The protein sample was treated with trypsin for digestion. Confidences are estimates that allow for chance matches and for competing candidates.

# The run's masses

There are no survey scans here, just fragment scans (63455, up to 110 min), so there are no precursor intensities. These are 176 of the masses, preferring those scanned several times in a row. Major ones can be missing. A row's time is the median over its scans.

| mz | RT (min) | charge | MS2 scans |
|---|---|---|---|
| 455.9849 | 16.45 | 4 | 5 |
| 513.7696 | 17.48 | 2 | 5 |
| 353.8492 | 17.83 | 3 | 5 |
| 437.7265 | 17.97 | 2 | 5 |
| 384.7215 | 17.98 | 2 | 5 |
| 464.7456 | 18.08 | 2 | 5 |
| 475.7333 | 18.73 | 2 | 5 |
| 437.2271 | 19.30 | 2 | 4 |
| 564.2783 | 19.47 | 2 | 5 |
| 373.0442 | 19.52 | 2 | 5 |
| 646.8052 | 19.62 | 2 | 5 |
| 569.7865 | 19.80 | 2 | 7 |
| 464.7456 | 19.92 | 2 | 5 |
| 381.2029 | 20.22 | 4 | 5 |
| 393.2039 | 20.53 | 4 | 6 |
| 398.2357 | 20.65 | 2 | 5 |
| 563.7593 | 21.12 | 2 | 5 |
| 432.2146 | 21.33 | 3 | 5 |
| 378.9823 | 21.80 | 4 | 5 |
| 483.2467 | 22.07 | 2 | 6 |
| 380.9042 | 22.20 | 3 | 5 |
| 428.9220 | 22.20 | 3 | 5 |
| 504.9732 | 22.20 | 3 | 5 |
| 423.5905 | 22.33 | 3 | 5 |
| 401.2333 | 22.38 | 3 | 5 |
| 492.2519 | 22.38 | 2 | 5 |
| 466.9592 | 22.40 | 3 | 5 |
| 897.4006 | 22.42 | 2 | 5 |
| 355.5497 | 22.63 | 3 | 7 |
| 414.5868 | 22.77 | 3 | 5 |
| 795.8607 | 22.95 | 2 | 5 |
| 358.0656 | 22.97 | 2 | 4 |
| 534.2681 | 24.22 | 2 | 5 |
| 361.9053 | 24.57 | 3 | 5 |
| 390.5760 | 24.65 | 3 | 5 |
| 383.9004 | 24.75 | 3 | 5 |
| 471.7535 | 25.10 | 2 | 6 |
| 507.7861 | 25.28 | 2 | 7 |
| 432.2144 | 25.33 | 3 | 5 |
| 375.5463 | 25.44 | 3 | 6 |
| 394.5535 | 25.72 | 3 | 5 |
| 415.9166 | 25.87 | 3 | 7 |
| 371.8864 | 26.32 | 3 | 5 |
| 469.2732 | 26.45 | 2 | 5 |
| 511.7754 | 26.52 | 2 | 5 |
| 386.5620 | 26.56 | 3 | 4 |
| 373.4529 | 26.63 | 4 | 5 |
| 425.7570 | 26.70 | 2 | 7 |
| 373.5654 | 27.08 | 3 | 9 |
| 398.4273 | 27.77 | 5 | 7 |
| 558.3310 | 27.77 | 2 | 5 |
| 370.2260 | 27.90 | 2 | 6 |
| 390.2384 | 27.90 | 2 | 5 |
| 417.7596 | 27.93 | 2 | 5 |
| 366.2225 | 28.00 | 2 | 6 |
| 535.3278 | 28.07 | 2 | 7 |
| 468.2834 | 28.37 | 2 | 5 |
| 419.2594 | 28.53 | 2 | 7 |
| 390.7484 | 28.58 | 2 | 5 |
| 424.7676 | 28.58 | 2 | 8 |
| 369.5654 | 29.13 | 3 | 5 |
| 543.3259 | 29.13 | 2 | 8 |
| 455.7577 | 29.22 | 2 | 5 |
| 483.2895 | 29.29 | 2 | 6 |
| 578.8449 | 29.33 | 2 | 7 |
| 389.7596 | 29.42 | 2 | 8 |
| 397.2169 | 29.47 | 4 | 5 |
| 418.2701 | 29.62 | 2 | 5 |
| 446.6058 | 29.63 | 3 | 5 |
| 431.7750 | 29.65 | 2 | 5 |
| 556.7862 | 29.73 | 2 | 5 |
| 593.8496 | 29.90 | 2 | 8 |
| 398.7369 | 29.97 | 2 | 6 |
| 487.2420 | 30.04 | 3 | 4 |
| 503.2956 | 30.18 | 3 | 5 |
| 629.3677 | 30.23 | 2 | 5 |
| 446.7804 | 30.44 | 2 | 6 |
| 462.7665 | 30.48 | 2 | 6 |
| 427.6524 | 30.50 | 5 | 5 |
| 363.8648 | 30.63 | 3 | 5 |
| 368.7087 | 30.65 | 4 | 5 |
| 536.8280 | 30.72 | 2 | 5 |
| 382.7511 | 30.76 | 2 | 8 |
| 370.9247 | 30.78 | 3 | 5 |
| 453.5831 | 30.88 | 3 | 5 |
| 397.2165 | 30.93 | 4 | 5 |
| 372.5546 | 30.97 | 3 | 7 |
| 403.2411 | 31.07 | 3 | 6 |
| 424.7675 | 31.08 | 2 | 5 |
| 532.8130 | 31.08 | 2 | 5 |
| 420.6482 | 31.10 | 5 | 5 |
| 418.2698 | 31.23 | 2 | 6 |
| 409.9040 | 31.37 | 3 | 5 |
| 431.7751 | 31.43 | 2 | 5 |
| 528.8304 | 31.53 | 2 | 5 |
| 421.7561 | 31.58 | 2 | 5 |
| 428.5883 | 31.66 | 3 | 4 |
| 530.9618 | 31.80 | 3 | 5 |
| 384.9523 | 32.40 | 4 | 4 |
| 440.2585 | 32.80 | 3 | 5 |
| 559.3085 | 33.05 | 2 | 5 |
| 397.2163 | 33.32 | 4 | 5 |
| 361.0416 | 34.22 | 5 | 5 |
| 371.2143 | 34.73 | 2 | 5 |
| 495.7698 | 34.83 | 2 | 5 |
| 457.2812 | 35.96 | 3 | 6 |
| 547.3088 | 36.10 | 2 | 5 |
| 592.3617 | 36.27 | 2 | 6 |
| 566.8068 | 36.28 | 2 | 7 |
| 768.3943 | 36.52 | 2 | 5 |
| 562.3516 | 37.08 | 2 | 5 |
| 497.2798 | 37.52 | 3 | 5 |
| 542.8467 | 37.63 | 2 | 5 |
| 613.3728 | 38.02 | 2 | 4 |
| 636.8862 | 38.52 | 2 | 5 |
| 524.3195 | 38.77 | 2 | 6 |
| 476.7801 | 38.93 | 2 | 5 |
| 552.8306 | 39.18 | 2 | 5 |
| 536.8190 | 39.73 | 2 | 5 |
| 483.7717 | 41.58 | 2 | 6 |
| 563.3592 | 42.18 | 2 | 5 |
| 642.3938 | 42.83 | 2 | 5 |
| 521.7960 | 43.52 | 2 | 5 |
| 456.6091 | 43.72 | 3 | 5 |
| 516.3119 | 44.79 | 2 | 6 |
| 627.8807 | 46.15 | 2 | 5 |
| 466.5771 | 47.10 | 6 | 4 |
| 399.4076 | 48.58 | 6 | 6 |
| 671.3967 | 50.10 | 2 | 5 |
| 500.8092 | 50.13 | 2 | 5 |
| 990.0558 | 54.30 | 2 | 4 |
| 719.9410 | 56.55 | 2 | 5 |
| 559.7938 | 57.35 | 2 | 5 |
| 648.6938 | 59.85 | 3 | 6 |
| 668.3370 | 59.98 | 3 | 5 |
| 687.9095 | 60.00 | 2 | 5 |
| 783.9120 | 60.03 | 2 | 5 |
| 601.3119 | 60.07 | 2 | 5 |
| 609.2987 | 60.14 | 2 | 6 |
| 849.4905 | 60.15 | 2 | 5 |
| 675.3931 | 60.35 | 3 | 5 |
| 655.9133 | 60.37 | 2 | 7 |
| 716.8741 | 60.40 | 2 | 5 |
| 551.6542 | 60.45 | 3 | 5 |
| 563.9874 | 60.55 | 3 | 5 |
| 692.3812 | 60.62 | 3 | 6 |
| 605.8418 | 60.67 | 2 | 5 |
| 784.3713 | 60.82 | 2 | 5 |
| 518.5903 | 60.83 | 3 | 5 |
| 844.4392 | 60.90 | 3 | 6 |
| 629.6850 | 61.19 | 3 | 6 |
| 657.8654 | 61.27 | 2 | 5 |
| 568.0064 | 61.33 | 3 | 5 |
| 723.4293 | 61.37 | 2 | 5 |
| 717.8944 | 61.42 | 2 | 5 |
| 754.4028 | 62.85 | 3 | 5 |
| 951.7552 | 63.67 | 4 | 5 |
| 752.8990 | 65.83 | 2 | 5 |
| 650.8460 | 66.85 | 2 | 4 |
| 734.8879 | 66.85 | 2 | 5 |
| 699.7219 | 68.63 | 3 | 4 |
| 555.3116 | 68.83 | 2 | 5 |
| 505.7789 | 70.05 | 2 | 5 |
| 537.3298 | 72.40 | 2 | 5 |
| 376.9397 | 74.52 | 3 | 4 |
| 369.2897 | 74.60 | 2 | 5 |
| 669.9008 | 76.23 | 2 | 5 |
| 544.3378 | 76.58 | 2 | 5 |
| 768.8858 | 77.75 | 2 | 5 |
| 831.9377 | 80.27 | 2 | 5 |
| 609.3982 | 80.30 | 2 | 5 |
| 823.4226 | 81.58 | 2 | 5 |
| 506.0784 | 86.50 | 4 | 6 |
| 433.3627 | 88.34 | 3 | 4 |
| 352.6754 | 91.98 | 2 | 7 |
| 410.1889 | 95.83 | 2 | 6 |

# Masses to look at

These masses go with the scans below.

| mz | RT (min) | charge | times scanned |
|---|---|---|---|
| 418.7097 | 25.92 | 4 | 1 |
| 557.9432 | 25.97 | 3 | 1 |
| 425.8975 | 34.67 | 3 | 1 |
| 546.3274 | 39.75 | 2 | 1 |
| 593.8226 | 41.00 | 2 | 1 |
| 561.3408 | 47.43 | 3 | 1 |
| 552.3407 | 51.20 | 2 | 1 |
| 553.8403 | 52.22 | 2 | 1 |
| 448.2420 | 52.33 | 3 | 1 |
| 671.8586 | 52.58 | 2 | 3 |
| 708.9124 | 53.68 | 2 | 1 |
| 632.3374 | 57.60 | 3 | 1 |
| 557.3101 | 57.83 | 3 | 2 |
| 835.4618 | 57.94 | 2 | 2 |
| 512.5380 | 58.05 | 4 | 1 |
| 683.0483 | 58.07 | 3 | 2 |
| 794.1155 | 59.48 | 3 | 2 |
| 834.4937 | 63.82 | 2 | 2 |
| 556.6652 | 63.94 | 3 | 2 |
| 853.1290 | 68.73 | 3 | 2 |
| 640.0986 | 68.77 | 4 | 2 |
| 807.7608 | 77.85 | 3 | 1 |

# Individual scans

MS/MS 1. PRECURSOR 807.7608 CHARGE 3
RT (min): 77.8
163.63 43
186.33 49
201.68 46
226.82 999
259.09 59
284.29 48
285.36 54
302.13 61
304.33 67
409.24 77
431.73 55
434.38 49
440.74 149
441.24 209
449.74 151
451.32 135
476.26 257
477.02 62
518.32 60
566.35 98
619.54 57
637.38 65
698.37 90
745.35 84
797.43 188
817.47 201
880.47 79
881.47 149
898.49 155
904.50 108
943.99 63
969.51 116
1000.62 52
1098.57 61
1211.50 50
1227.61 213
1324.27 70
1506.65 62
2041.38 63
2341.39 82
Marked peaks: {"451.32": "y1", "566.35": "y2", "637.38": "y3", "881.47": "y5", "441.24": "y5^2", "698.37": "b3", "797.43": "b4", "898.49": "b5", "1098.57": "b7", "1227.61": "b8", "817.47": "y5-64", "409.24": "y5-64^2", "904.50": "y6-64", "880.47": "b5-18", "302.13": "TAE internal"}
Call: [+304.2071]-YETVTAEELLSPM[+15.9949]ADK[+304.2071] (0.99)

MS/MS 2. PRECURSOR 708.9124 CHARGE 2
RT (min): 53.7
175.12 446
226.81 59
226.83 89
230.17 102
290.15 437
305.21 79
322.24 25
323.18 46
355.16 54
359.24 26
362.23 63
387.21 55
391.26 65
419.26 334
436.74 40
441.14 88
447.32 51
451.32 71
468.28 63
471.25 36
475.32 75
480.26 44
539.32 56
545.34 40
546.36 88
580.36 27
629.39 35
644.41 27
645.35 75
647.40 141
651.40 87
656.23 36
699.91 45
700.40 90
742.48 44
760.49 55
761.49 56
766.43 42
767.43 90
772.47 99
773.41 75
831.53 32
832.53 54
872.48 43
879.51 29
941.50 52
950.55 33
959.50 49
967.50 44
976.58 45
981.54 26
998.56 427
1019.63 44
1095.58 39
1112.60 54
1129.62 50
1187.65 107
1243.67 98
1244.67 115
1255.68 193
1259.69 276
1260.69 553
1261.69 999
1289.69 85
Marked peaks: {"175.12": "y1", "359.24": "y3", "545.34": "y5", "644.41": "y6", "772.47": "y7", "998.56": "y9", "419.26": "b1", "645.35": "b3", "773.41": "b4", "872.48": "b5", "959.50": "b6", "1129.62": "b8", "981.54": "y9-17", "941.50": "b6-18", "391.26": "a1", "699.91": "precursor-18^2", "700.40": "precursor-17^2", "355.16": "PEQ internal", "305.21": "cleaved tag"}
Call: [+304.2071]-NPEQVSVALR (0.99)

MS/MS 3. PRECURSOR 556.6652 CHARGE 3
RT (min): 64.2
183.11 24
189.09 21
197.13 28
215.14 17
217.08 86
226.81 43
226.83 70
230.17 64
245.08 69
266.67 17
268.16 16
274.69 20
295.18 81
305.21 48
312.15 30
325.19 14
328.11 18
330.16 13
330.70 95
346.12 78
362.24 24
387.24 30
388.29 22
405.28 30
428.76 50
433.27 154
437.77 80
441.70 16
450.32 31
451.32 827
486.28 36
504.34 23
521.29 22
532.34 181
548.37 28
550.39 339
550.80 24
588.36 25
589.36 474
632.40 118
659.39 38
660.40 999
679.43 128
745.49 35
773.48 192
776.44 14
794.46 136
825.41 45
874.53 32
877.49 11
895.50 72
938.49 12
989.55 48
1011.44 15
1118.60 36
Marked peaks: {"451.32": "y1", "550.39": "y2", "679.43": "y3", "794.46": "y4", "895.50": "y5", "362.24": "b1", "433.27": "b2", "532.34": "b3", "589.36": "b4", "660.40": "b5", "773.48": "b6", "874.53": "b7", "989.55": "b8", "1118.60": "b9", "776.44": "y4-18", "877.49": "y5-18", "405.28": "a2", "504.34": "a3", "632.40": "a5", "745.49": "a6", "189.09": "TD-28 internal", "197.13": "LT-18 internal", "215.14": "LT internal", "217.08": "TD internal", "245.08": "DE internal", "312.15": "LTD-18 internal", "328.11": "TDE-18 internal", "330.16": "LTD internal", "346.12": "TDE internal", "305.21": "cleaved tag"}
Call: [+304.2071]-GAVGALTDEVK[+304.2071] (0.99)

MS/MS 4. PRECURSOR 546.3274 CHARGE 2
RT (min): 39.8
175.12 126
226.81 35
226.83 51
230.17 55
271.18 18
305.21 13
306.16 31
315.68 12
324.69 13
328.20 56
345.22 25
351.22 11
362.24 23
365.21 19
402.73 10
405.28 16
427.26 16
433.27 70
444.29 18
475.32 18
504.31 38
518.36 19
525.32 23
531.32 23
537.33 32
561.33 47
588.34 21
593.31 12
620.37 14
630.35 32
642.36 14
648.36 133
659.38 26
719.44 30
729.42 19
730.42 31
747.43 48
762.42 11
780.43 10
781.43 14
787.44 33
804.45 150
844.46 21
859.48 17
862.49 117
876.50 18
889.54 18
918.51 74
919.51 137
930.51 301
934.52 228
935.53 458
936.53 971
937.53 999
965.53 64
Marked peaks: {"175.12": "y1", "345.22": "y3", "444.29": "y4", "531.32": "y5", "588.34": "y6", "659.38": "y7", "730.42": "y8", "362.24": "b1", "433.27": "b2", "504.31": "b3", "561.33": "b4", "648.36": "b5", "747.43": "b6", "804.45": "b7", "271.18": "y2-17", "328.20": "y3-17", "427.26": "y4-17", "642.36": "y7-17", "630.35": "b5-18", "729.42": "b6-18", "405.28": "a2", "620.37": "a5", "719.44": "a6", "537.33": "precursor-18^2", "305.21": "cleaved tag"}
Call: [+304.2071]-GAAGSVGLR (0.99)

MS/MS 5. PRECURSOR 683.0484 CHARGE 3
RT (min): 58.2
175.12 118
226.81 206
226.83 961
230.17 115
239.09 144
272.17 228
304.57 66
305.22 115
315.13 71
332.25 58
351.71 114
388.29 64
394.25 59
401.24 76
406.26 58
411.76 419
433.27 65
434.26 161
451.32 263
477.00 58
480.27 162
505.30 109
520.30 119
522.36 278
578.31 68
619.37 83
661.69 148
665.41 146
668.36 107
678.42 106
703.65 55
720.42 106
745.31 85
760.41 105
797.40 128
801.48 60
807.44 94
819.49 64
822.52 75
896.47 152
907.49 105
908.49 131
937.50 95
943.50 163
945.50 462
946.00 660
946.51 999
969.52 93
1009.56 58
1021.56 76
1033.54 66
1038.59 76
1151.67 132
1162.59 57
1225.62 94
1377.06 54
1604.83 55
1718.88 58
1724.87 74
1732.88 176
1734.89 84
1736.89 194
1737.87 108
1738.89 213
Marked peaks: {"175.12": "y1", "822.52": "y4", "411.76": "y4^2", "1038.59": "y6", "1151.67": "y7", "807.44": "y11^2", "434.26": "b1", "505.30": "b2", "668.36": "b3", "797.40": "b4", "896.47": "b5", "1009.56": "b6", "1225.62": "b8", "1021.56": "y6-17", "406.26": "a1", "305.22": "cleaved tag"}
Call: [+304.2071]-EAYEVLTDSQK[+304.2071]R (0.99)

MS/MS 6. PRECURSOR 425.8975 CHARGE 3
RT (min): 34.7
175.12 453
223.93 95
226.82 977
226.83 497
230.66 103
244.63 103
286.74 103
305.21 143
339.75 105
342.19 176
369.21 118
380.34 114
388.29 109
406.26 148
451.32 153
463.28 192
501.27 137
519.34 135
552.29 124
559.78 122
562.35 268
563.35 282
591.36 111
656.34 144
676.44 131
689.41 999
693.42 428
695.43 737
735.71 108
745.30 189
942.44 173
Marked peaks: no ion series assigned
Call: unassigned

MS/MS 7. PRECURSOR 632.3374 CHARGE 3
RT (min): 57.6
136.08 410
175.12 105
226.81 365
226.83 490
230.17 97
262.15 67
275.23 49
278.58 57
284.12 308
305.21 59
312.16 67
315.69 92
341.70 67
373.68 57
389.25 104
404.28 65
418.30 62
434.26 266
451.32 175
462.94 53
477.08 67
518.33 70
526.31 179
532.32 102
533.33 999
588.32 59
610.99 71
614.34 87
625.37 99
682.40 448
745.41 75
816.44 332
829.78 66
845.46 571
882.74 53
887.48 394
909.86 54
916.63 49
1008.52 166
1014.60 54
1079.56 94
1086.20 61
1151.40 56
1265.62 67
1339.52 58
Marked peaks: {"175.12": "y1", "389.25": "y3", "526.31": "y4", "625.37": "y5", "682.40": "y6", "341.70": "y6^2", "845.46": "y7", "1008.52": "y8", "1079.56": "y9", "1265.62": "y11", "434.26": "b1", "533.33": "b2", "816.44": "b5", "887.48": "b6", "284.12": "PAD internal", "136.08": "immonium Y", "305.21": "cleaved tag"}
Call: [+304.2071]-EVPADAYYGVHTLR (0.99)

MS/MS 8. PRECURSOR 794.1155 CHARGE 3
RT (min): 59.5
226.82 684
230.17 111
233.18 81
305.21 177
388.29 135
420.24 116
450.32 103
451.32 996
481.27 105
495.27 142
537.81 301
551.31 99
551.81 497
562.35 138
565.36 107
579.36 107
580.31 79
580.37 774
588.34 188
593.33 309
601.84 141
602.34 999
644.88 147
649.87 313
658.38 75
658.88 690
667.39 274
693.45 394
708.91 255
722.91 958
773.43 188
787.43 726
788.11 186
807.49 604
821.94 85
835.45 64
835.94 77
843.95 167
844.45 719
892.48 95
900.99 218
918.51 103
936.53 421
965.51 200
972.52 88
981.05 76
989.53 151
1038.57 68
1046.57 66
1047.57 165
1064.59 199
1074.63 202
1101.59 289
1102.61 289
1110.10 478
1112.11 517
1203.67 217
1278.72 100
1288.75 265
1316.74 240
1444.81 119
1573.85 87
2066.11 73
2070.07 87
Marked peaks: {"451.32": "y1", "580.37": "y2", "693.45": "y3", "807.49": "y4", "936.53": "y5", "1064.59": "y6", "1278.72": "y8", "981.05": "y15^2", "420.24": "b1", "989.53": "b7", "495.27": "b7^2", "1102.61": "b8", "551.81": "b8^2", "1203.67": "b9", "602.34": "b9^2", "1316.74": "b10", "658.88": "b10^2", "1444.81": "b11", "722.91": "b11^2", "1573.85": "b12", "787.43": "b12^2", "844.45": "b13^2", "900.99": "b14^2", "965.51": "b15^2", "562.35": "y2-18", "1046.57": "y6-18", "1047.57": "y6-17", "593.33": "b9-18^2", "649.87": "b10-18^2", "835.45": "b13-18^2", "835.94": "b13-17^2", "892.48": "b14-17^2", "1074.63": "a8", "1288.75": "a10", "788.11": "precursor-18^3", "305.21": "cleaved tag"}
Call: [+304.2071]-DRPSGTAITLQENLEK[+304.2071] (0.99)

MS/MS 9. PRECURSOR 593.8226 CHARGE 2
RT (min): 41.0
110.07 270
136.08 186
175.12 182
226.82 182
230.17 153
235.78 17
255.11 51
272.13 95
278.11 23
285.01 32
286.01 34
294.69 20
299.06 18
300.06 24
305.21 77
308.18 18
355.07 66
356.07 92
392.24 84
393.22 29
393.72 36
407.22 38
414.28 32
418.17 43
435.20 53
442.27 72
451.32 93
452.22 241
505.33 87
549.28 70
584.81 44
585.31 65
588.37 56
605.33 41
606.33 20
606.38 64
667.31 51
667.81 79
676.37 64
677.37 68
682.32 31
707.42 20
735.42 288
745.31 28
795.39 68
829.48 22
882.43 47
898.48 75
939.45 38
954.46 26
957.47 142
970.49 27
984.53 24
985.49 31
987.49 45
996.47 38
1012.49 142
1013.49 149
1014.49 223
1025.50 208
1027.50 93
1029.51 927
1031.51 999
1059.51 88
Marked peaks: {"175.12": "y1", "452.22": "y3", "682.32": "y5", "795.39": "y6", "392.24": "b1", "505.33": "b2", "606.38": "b3", "735.42": "b4", "898.48": "b5", "272.13": "y2-17", "435.20": "y3-17", "588.37": "b3-18", "584.81": "precursor-18^2", "585.31": "precursor-17^2", "136.08": "immonium Y", "305.21": "cleaved tag"}
Call: [+304.2071]-SLTEYNR (0.99)

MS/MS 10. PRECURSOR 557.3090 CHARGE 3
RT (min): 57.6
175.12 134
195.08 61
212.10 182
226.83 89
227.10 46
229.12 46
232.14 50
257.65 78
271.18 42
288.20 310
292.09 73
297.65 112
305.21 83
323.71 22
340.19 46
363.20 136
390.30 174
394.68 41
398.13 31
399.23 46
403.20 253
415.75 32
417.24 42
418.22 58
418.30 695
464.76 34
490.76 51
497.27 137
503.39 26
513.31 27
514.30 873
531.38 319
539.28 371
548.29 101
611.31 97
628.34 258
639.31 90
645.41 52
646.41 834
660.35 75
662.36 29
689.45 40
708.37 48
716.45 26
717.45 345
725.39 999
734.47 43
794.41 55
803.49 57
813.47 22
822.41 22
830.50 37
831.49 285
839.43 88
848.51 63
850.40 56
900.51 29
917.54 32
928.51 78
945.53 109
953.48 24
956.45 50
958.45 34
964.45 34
Marked peaks: {"175.12": "y1", "288.20": "y2", "417.24": "y3", "514.30": "y4", "257.65": "y4^2", "628.34": "y5", "725.39": "y6", "363.20": "y6^2", "839.43": "y7", "953.48": "y8", "418.30": "b1", "531.38": "b2", "646.41": "b3", "717.45": "b4", "831.49": "b5", "945.53": "b6", "271.18": "y2-17", "399.23": "y3-18", "497.27": "y4-17", "611.31": "y5-17", "708.37": "y6-17", "822.41": "y7-17", "813.47": "b5-18", "928.51": "b6-17", "390.30": "a1", "503.39": "a2", "689.45": "a4", "803.49": "a5", "917.54": "a6", "212.10": "NP internal", "227.10": "PE internal", "229.12": "ID internal", "340.19": "PEL internal", "305.21": "cleaved tag"}
Call: [+304.2071]-IIDANNPNPELR (0.99)

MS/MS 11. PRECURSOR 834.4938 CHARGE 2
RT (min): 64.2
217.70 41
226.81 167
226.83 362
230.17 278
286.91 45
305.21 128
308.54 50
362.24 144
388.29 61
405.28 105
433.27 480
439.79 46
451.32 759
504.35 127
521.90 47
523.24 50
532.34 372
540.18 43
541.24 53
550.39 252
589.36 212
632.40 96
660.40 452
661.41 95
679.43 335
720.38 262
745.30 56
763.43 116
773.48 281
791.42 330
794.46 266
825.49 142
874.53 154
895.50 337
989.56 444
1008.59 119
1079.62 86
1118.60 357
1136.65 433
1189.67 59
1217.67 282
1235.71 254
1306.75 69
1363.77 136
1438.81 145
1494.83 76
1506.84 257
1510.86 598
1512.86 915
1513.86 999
The same neutral mass as scan 3, at another charge and at about the same time. The peaks in common include scan 3's b7, b8, b9, y1, y2, y3, y4 and y5.
Marked peaks: {"451.32": "y1", "550.39": "y2", "679.43": "y3", "794.46": "y4", "895.50": "y5", "1008.59": "y6", "1079.62": "y7", "1136.65": "y8", "1235.71": "y9", "1306.75": "y10", "362.24": "b1", "433.27": "b2", "532.34": "b3", "589.36": "b4", "660.40": "b5", "773.48": "b6", "874.53": "b7", "989.56": "b8", "1118.60": "b9", "1217.67": "b10", "661.41": "y3-18", "405.28": "a2", "504.35": "a3", "632.40": "a5", "1189.67": "a10", "825.49": "precursor-18^2", "305.21": "cleaved tag"}
Call: [+304.2071]-GAVGALTDEVK[+304.2071] (0.99)

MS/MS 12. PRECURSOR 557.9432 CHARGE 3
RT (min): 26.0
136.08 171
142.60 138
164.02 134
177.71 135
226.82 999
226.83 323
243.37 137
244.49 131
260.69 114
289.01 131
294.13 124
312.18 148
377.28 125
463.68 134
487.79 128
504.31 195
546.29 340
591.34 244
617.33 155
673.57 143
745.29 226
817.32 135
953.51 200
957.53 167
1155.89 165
Marked peaks: {"312.18": "y2", "546.29": "y4", "617.33": "y5", "504.31": "b2", "591.34": "b3", "136.08": "immonium Y"}
Call: [+304.2071]-AQSYDADAPHHR (0.90)

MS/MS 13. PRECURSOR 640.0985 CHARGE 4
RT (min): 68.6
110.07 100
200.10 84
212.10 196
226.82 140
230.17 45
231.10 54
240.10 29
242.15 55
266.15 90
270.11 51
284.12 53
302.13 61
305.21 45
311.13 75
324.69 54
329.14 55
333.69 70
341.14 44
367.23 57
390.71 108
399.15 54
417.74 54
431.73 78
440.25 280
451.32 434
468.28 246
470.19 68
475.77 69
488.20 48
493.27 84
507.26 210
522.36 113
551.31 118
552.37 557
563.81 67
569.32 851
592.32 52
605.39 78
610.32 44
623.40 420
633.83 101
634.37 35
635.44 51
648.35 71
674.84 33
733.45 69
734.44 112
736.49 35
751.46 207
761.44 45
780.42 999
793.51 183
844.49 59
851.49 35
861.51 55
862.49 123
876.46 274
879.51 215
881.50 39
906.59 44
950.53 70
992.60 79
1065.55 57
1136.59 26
Marked peaks: {"451.32": "y1", "552.37": "y2", "623.40": "y3", "751.46": "y4", "992.60": "y6", "468.28": "b1", "569.32": "b2", "780.42": "b4", "950.53": "b6", "1065.55": "b7", "1136.59": "b8", "605.39": "y3-18", "733.45": "y4-18", "734.44": "y4-17", "367.23": "y4-18^2", "861.51": "y5-18", "862.49": "y5-17", "551.31": "b2-18", "200.10": "AQ internal", "212.10": "PN internal", "231.10": "TE internal", "242.15": "QI internal", "284.12": "ATE-18 internal", "302.13": "ATE internal", "311.13": "EAQ-18 internal", "329.14": "EAQ internal", "305.21": "cleaved tag"}
Call: [+304.2071]-YTPNVADATEAQIQQATK[+304.2071] (0.99)

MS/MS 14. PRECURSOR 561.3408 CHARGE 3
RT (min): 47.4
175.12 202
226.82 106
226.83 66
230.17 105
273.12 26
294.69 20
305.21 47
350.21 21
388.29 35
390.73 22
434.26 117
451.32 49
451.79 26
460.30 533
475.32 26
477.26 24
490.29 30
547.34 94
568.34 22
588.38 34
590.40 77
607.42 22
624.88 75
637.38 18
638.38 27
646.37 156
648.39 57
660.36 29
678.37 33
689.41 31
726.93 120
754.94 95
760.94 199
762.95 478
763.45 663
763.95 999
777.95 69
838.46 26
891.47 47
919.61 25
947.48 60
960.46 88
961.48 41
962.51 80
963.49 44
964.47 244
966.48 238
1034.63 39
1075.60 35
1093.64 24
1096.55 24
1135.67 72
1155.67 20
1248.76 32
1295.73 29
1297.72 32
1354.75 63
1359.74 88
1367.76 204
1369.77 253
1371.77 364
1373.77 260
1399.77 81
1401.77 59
Marked peaks: {"175.12": "y1", "607.42": "y2", "460.30": "y5^2", "1034.63": "y6", "1135.67": "y7", "568.34": "y7^2", "1248.76": "y8", "624.88": "y8^2", "434.26": "b1", "547.34": "b2", "648.39": "b3", "891.47": "b5", "962.51": "b6", "1075.60": "b7", "590.40": "y2-17", "451.79": "y5-17^2", "305.21": "cleaved tag"}
Call: [+304.2071]-EITDQAIK[+304.2071]R (0.99)

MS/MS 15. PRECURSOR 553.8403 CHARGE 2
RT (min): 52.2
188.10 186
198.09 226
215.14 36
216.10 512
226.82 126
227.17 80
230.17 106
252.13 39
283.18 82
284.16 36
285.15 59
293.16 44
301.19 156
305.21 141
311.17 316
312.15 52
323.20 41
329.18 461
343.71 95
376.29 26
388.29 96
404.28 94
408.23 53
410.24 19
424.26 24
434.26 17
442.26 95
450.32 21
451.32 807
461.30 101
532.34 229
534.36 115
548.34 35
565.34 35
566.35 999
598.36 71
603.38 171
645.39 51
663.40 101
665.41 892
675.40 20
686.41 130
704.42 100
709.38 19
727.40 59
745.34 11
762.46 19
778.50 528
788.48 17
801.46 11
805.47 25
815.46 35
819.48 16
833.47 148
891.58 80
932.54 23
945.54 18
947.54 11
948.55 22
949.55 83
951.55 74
Marked peaks: {"451.32": "y1", "566.35": "y2", "665.41": "y3", "778.50": "y4", "891.58": "y5", "216.10": "b2", "329.18": "b3", "442.26": "b4", "548.34": "y2-18", "198.09": "b2-18", "311.17": "b3-18", "312.15": "b3-17", "424.26": "b4-18", "188.10": "a2", "301.19": "a3", "215.14": "TL internal", "227.17": "LL internal", "305.21": "cleaved tag"}
Call: NTLLVDK[+304.2071] (0.98)

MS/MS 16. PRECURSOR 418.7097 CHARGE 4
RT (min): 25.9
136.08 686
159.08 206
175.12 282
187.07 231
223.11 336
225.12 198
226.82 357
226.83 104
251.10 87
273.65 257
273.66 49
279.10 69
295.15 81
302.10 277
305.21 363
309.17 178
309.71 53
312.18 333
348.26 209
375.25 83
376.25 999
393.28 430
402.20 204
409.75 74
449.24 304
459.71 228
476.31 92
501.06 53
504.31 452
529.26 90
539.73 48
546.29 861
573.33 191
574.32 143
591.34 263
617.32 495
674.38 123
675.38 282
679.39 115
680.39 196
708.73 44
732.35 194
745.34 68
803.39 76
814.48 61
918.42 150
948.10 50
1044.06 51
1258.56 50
Same neutral mass as scan 12, in a different charge state and at about the same time. The peaks in common include scan 12's b2, b3, y2, y4 and y5.
Marked peaks: {"175.12": "y1", "312.18": "y2", "449.24": "y3", "225.12": "y3^2", "546.29": "y4", "273.65": "y4^2", "617.32": "y5", "309.17": "y5^2", "732.35": "y6", "803.39": "y7", "402.20": "y7^2", "918.42": "y8", "459.71": "y8^2", "376.25": "b1", "504.31": "b2", "591.34": "b3", "295.15": "y2-17", "529.26": "y4-17", "573.33": "b3-18", "574.32": "b3-17", "348.26": "a1", "476.31": "a2", "159.08": "DA-28 internal", "187.07": "DA internal", "223.11": "SY-28 internal", "251.10": "SY internal", "279.10": "YD internal", "302.10": "DAD internal", "136.08": "immonium Y", "305.21": "cleaved tag"}
Call: [+304.2071]-AQSYDADAPHHR (0.99)

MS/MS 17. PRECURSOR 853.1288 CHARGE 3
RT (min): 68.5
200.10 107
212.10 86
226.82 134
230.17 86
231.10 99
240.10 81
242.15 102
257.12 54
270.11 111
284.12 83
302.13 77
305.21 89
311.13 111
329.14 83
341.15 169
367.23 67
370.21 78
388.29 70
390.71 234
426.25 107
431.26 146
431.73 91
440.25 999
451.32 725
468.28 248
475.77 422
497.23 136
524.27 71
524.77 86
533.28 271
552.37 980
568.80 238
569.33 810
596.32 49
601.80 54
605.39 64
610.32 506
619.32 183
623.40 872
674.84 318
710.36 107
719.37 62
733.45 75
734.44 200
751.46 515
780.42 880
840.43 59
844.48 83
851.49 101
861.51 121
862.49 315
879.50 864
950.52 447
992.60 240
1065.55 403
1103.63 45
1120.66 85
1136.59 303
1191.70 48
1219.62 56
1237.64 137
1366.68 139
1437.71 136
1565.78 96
Same neutral mass as scan 13, in a different charge state and at about the same time. The peaks in common include that scan's b6, b7, b8, y1, y2, y3, y4 and y6.
Marked peaks: {"451.32": "y1", "552.37": "y2", "623.40": "y3", "751.46": "y4", "992.60": "y6", "1120.66": "y7", "1191.70": "y8", "468.28": "b1", "569.33": "b2", "780.42": "b4", "950.52": "b6", "1065.55": "b7", "1136.59": "b8", "1237.64": "b9", "1366.68": "b10", "1437.71": "b11", "1565.78": "b12", "605.39": "y3-18", "733.45": "y4-18", "734.44": "y4-17", "367.23": "y4-18^2", "861.51": "y5-18", "862.49": "y5-17", "431.26": "y5-18^2", "1103.63": "y7-17", "1219.62": "b9-18", "200.10": "AQ internal", "212.10": "PN internal", "231.10": "TE internal", "242.15": "QI internal", "257.12": "QQ internal", "284.12": "ATE-18 internal", "302.13": "ATE internal", "311.13": "EAQ-18 internal", "329.14": "EAQ internal", "370.21": "QIQ internal", "497.23": "PNVAD internal", "305.21": "cleaved tag"}
Call: [+304.2071]-YTPNVADATEAQIQQATK[+304.2071] (0.99)

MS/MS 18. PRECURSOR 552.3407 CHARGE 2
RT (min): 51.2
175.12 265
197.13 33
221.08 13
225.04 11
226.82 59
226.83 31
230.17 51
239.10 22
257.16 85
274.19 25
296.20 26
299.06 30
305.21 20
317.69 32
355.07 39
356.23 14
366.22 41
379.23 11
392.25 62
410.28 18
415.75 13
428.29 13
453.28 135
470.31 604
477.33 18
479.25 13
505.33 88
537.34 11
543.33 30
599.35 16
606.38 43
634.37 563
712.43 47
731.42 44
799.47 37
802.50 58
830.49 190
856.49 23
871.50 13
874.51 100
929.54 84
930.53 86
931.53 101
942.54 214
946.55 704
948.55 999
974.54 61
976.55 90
Marked peaks: {"175.12": "y1", "274.19": "y2", "470.31": "y4", "599.35": "y5", "712.43": "y6", "392.25": "b1", "505.33": "b2", "634.37": "b3", "731.42": "b4", "830.49": "b5", "257.16": "y2-17", "356.23": "y3-17", "453.28": "y4-17", "477.33": "a2", "606.38": "a3", "802.50": "a5", "543.33": "precursor-18^2", "197.13": "PV internal", "296.20": "PVV internal", "305.21": "cleaved tag"}
Call: [+304.2071]-SLEPVVR (0.99)

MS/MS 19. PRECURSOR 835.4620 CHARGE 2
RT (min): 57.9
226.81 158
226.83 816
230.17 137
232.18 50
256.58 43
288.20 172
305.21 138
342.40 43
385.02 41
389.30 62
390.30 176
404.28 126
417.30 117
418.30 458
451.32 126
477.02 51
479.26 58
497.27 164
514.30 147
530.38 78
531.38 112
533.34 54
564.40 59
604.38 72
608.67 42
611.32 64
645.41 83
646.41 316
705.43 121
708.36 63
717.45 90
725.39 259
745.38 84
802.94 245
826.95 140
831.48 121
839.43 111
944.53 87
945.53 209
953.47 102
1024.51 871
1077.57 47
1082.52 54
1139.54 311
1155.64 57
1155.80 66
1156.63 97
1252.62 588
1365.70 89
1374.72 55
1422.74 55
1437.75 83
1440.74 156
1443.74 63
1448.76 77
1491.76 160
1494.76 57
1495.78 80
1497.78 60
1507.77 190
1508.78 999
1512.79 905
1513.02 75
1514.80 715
The same neutral mass as scan 10, at another charge and at about the same time. The peaks in common include scan 10's b4, b5, b6, y2, y4, y6, y7 and y8.
Marked peaks: {"288.20": "y2", "514.30": "y4", "725.39": "y6", "839.43": "y7", "953.47": "y8", "1024.51": "y9", "1139.54": "y10", "1252.62": "y11", "418.30": "b1", "531.38": "b2", "646.41": "b3", "717.45": "b4", "831.48": "b5", "945.53": "b6", "1156.63": "b8", "497.27": "y4-17", "611.32": "y5-17", "708.36": "y6-17", "1365.70": "b10-17", "390.30": "a1", "826.95": "precursor-17^2", "305.21": "cleaved tag"}
Call: [+304.2071]-IIDANNPNPELR (0.99)

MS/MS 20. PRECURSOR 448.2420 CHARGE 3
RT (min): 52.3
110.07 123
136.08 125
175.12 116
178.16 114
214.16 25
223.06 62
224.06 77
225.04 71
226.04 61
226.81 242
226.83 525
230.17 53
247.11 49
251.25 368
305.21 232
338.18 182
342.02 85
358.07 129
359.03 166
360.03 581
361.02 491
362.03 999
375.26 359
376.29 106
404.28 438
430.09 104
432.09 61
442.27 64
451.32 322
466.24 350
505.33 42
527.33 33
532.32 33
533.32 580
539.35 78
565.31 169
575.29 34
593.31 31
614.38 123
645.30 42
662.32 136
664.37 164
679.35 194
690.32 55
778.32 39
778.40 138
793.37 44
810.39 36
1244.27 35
Marked peaks: {"175.12": "y1", "338.18": "y2", "466.24": "y3", "565.31": "y4", "679.35": "y5", "810.39": "y6", "404.28": "b1", "533.32": "b2", "664.37": "b3", "778.40": "b4", "662.32": "y5-17", "793.37": "y6-17", "376.29": "a1", "505.33": "a2", "136.08": "immonium Y", "305.21": "cleaved tag"}
Call: [+304.2071]-VEMNVQYR (0.99)

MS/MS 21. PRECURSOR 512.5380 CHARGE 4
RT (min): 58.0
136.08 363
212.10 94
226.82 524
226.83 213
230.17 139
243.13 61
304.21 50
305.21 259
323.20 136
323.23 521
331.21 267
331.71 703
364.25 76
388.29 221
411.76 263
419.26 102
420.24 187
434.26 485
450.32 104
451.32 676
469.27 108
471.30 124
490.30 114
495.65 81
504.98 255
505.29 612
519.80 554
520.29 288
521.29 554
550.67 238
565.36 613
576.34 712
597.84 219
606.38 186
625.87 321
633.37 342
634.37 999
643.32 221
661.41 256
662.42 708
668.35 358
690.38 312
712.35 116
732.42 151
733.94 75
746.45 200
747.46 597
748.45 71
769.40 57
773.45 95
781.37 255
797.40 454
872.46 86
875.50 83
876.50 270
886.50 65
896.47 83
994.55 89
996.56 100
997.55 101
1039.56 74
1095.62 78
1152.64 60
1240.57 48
The same neutral mass as scan 5, at another charge and at about the same time. Recurring here: scan 5's b1, b2, b3, b4, b5 and y4^2.
Marked peaks: {"304.21": "y2^2", "411.76": "y4^2", "469.27": "y5^2", "519.80": "y6^2", "576.34": "y7^2", "625.87": "y8^2", "434.26": "b1", "505.29": "b2", "668.35": "b3", "797.40": "b4", "896.47": "b5", "769.40": "a4", "136.08": "immonium Y", "305.21": "cleaved tag"}
Call: [+304.2071]-EAYEVLTDSQK[+304.2071]R (0.99)

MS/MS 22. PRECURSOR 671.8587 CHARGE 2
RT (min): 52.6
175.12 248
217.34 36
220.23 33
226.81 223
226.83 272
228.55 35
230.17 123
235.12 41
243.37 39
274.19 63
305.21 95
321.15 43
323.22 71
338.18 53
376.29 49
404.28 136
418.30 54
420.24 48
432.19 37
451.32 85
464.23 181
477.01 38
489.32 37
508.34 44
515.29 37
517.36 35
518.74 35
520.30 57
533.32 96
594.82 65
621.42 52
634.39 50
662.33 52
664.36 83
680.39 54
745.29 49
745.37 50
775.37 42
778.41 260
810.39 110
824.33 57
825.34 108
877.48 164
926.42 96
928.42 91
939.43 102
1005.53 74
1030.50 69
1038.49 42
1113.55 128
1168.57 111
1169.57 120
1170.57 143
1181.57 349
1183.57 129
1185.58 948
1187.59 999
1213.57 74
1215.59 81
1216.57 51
Same neutral mass as scan 20, in a different charge state and at about the same time. Shared peaks include that scan's b1, b2, b3, b4, y1, y2 and y6.
Marked peaks: {"175.12": "y1", "338.18": "y2", "810.39": "y6", "939.43": "y7", "404.28": "b1", "533.32": "b2", "664.36": "b3", "778.41": "b4", "877.48": "b5", "1005.53": "b6", "321.15": "y2-17", "662.33": "y5-17", "376.29": "a1", "305.21": "cleaved tag"}
Call: [+304.2071]-VEMNVQYR (0.99)

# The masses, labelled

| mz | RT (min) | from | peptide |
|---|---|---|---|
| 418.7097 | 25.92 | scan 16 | [+304.2071]-AQSYDADAPHHR |
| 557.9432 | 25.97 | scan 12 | [+304.2071]-AQSYDADAPHHR |
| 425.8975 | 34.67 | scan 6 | unknown |
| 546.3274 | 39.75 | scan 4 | [+304.2071]-GAAGSVGLR |
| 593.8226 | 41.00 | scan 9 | [+304.2071]-SLTEYNR |
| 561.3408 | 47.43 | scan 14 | [+304.2071]-EITDQAIK[+304.2071]R |
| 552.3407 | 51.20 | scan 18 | [+304.2071]-SLEPVVR |
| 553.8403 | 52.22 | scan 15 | NTLLVDK[+304.2071] |
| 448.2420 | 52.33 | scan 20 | [+304.2071]-VEMNVQYR |
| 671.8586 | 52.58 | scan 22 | [+304.2071]-VEMNVQYR |
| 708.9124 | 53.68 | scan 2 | [+304.2071]-NPEQVSVALR |
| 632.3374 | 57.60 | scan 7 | [+304.2071]-EVPADAYYGVHTLR |
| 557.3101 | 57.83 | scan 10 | [+304.2071]-IIDANNPNPELR |
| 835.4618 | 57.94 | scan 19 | [+304.2071]-IIDANNPNPELR |
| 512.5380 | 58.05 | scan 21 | [+304.2071]-EAYEVLTDSQK[+304.2071]R |
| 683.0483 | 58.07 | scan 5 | [+304.2071]-EAYEVLTDSQK[+304.2071]R |
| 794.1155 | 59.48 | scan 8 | [+304.2071]-DRPSGTAITLQENLEK[+304.2071] |
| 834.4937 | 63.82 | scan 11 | [+304.2071]-GAVGALTDEVK[+304.2071] |
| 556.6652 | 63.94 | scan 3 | [+304.2071]-GAVGALTDEVK[+304.2071] |
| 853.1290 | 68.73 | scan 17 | [+304.2071]-YTPNVADATEAQIQQATK[+304.2071] |
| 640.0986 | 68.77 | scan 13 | [+304.2071]-YTPNVADATEAQIQQATK[+304.2071] |
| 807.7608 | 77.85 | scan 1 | [+304.2071]-YETVTAEELLSPM[+15.9949]ADK[+304.2071] |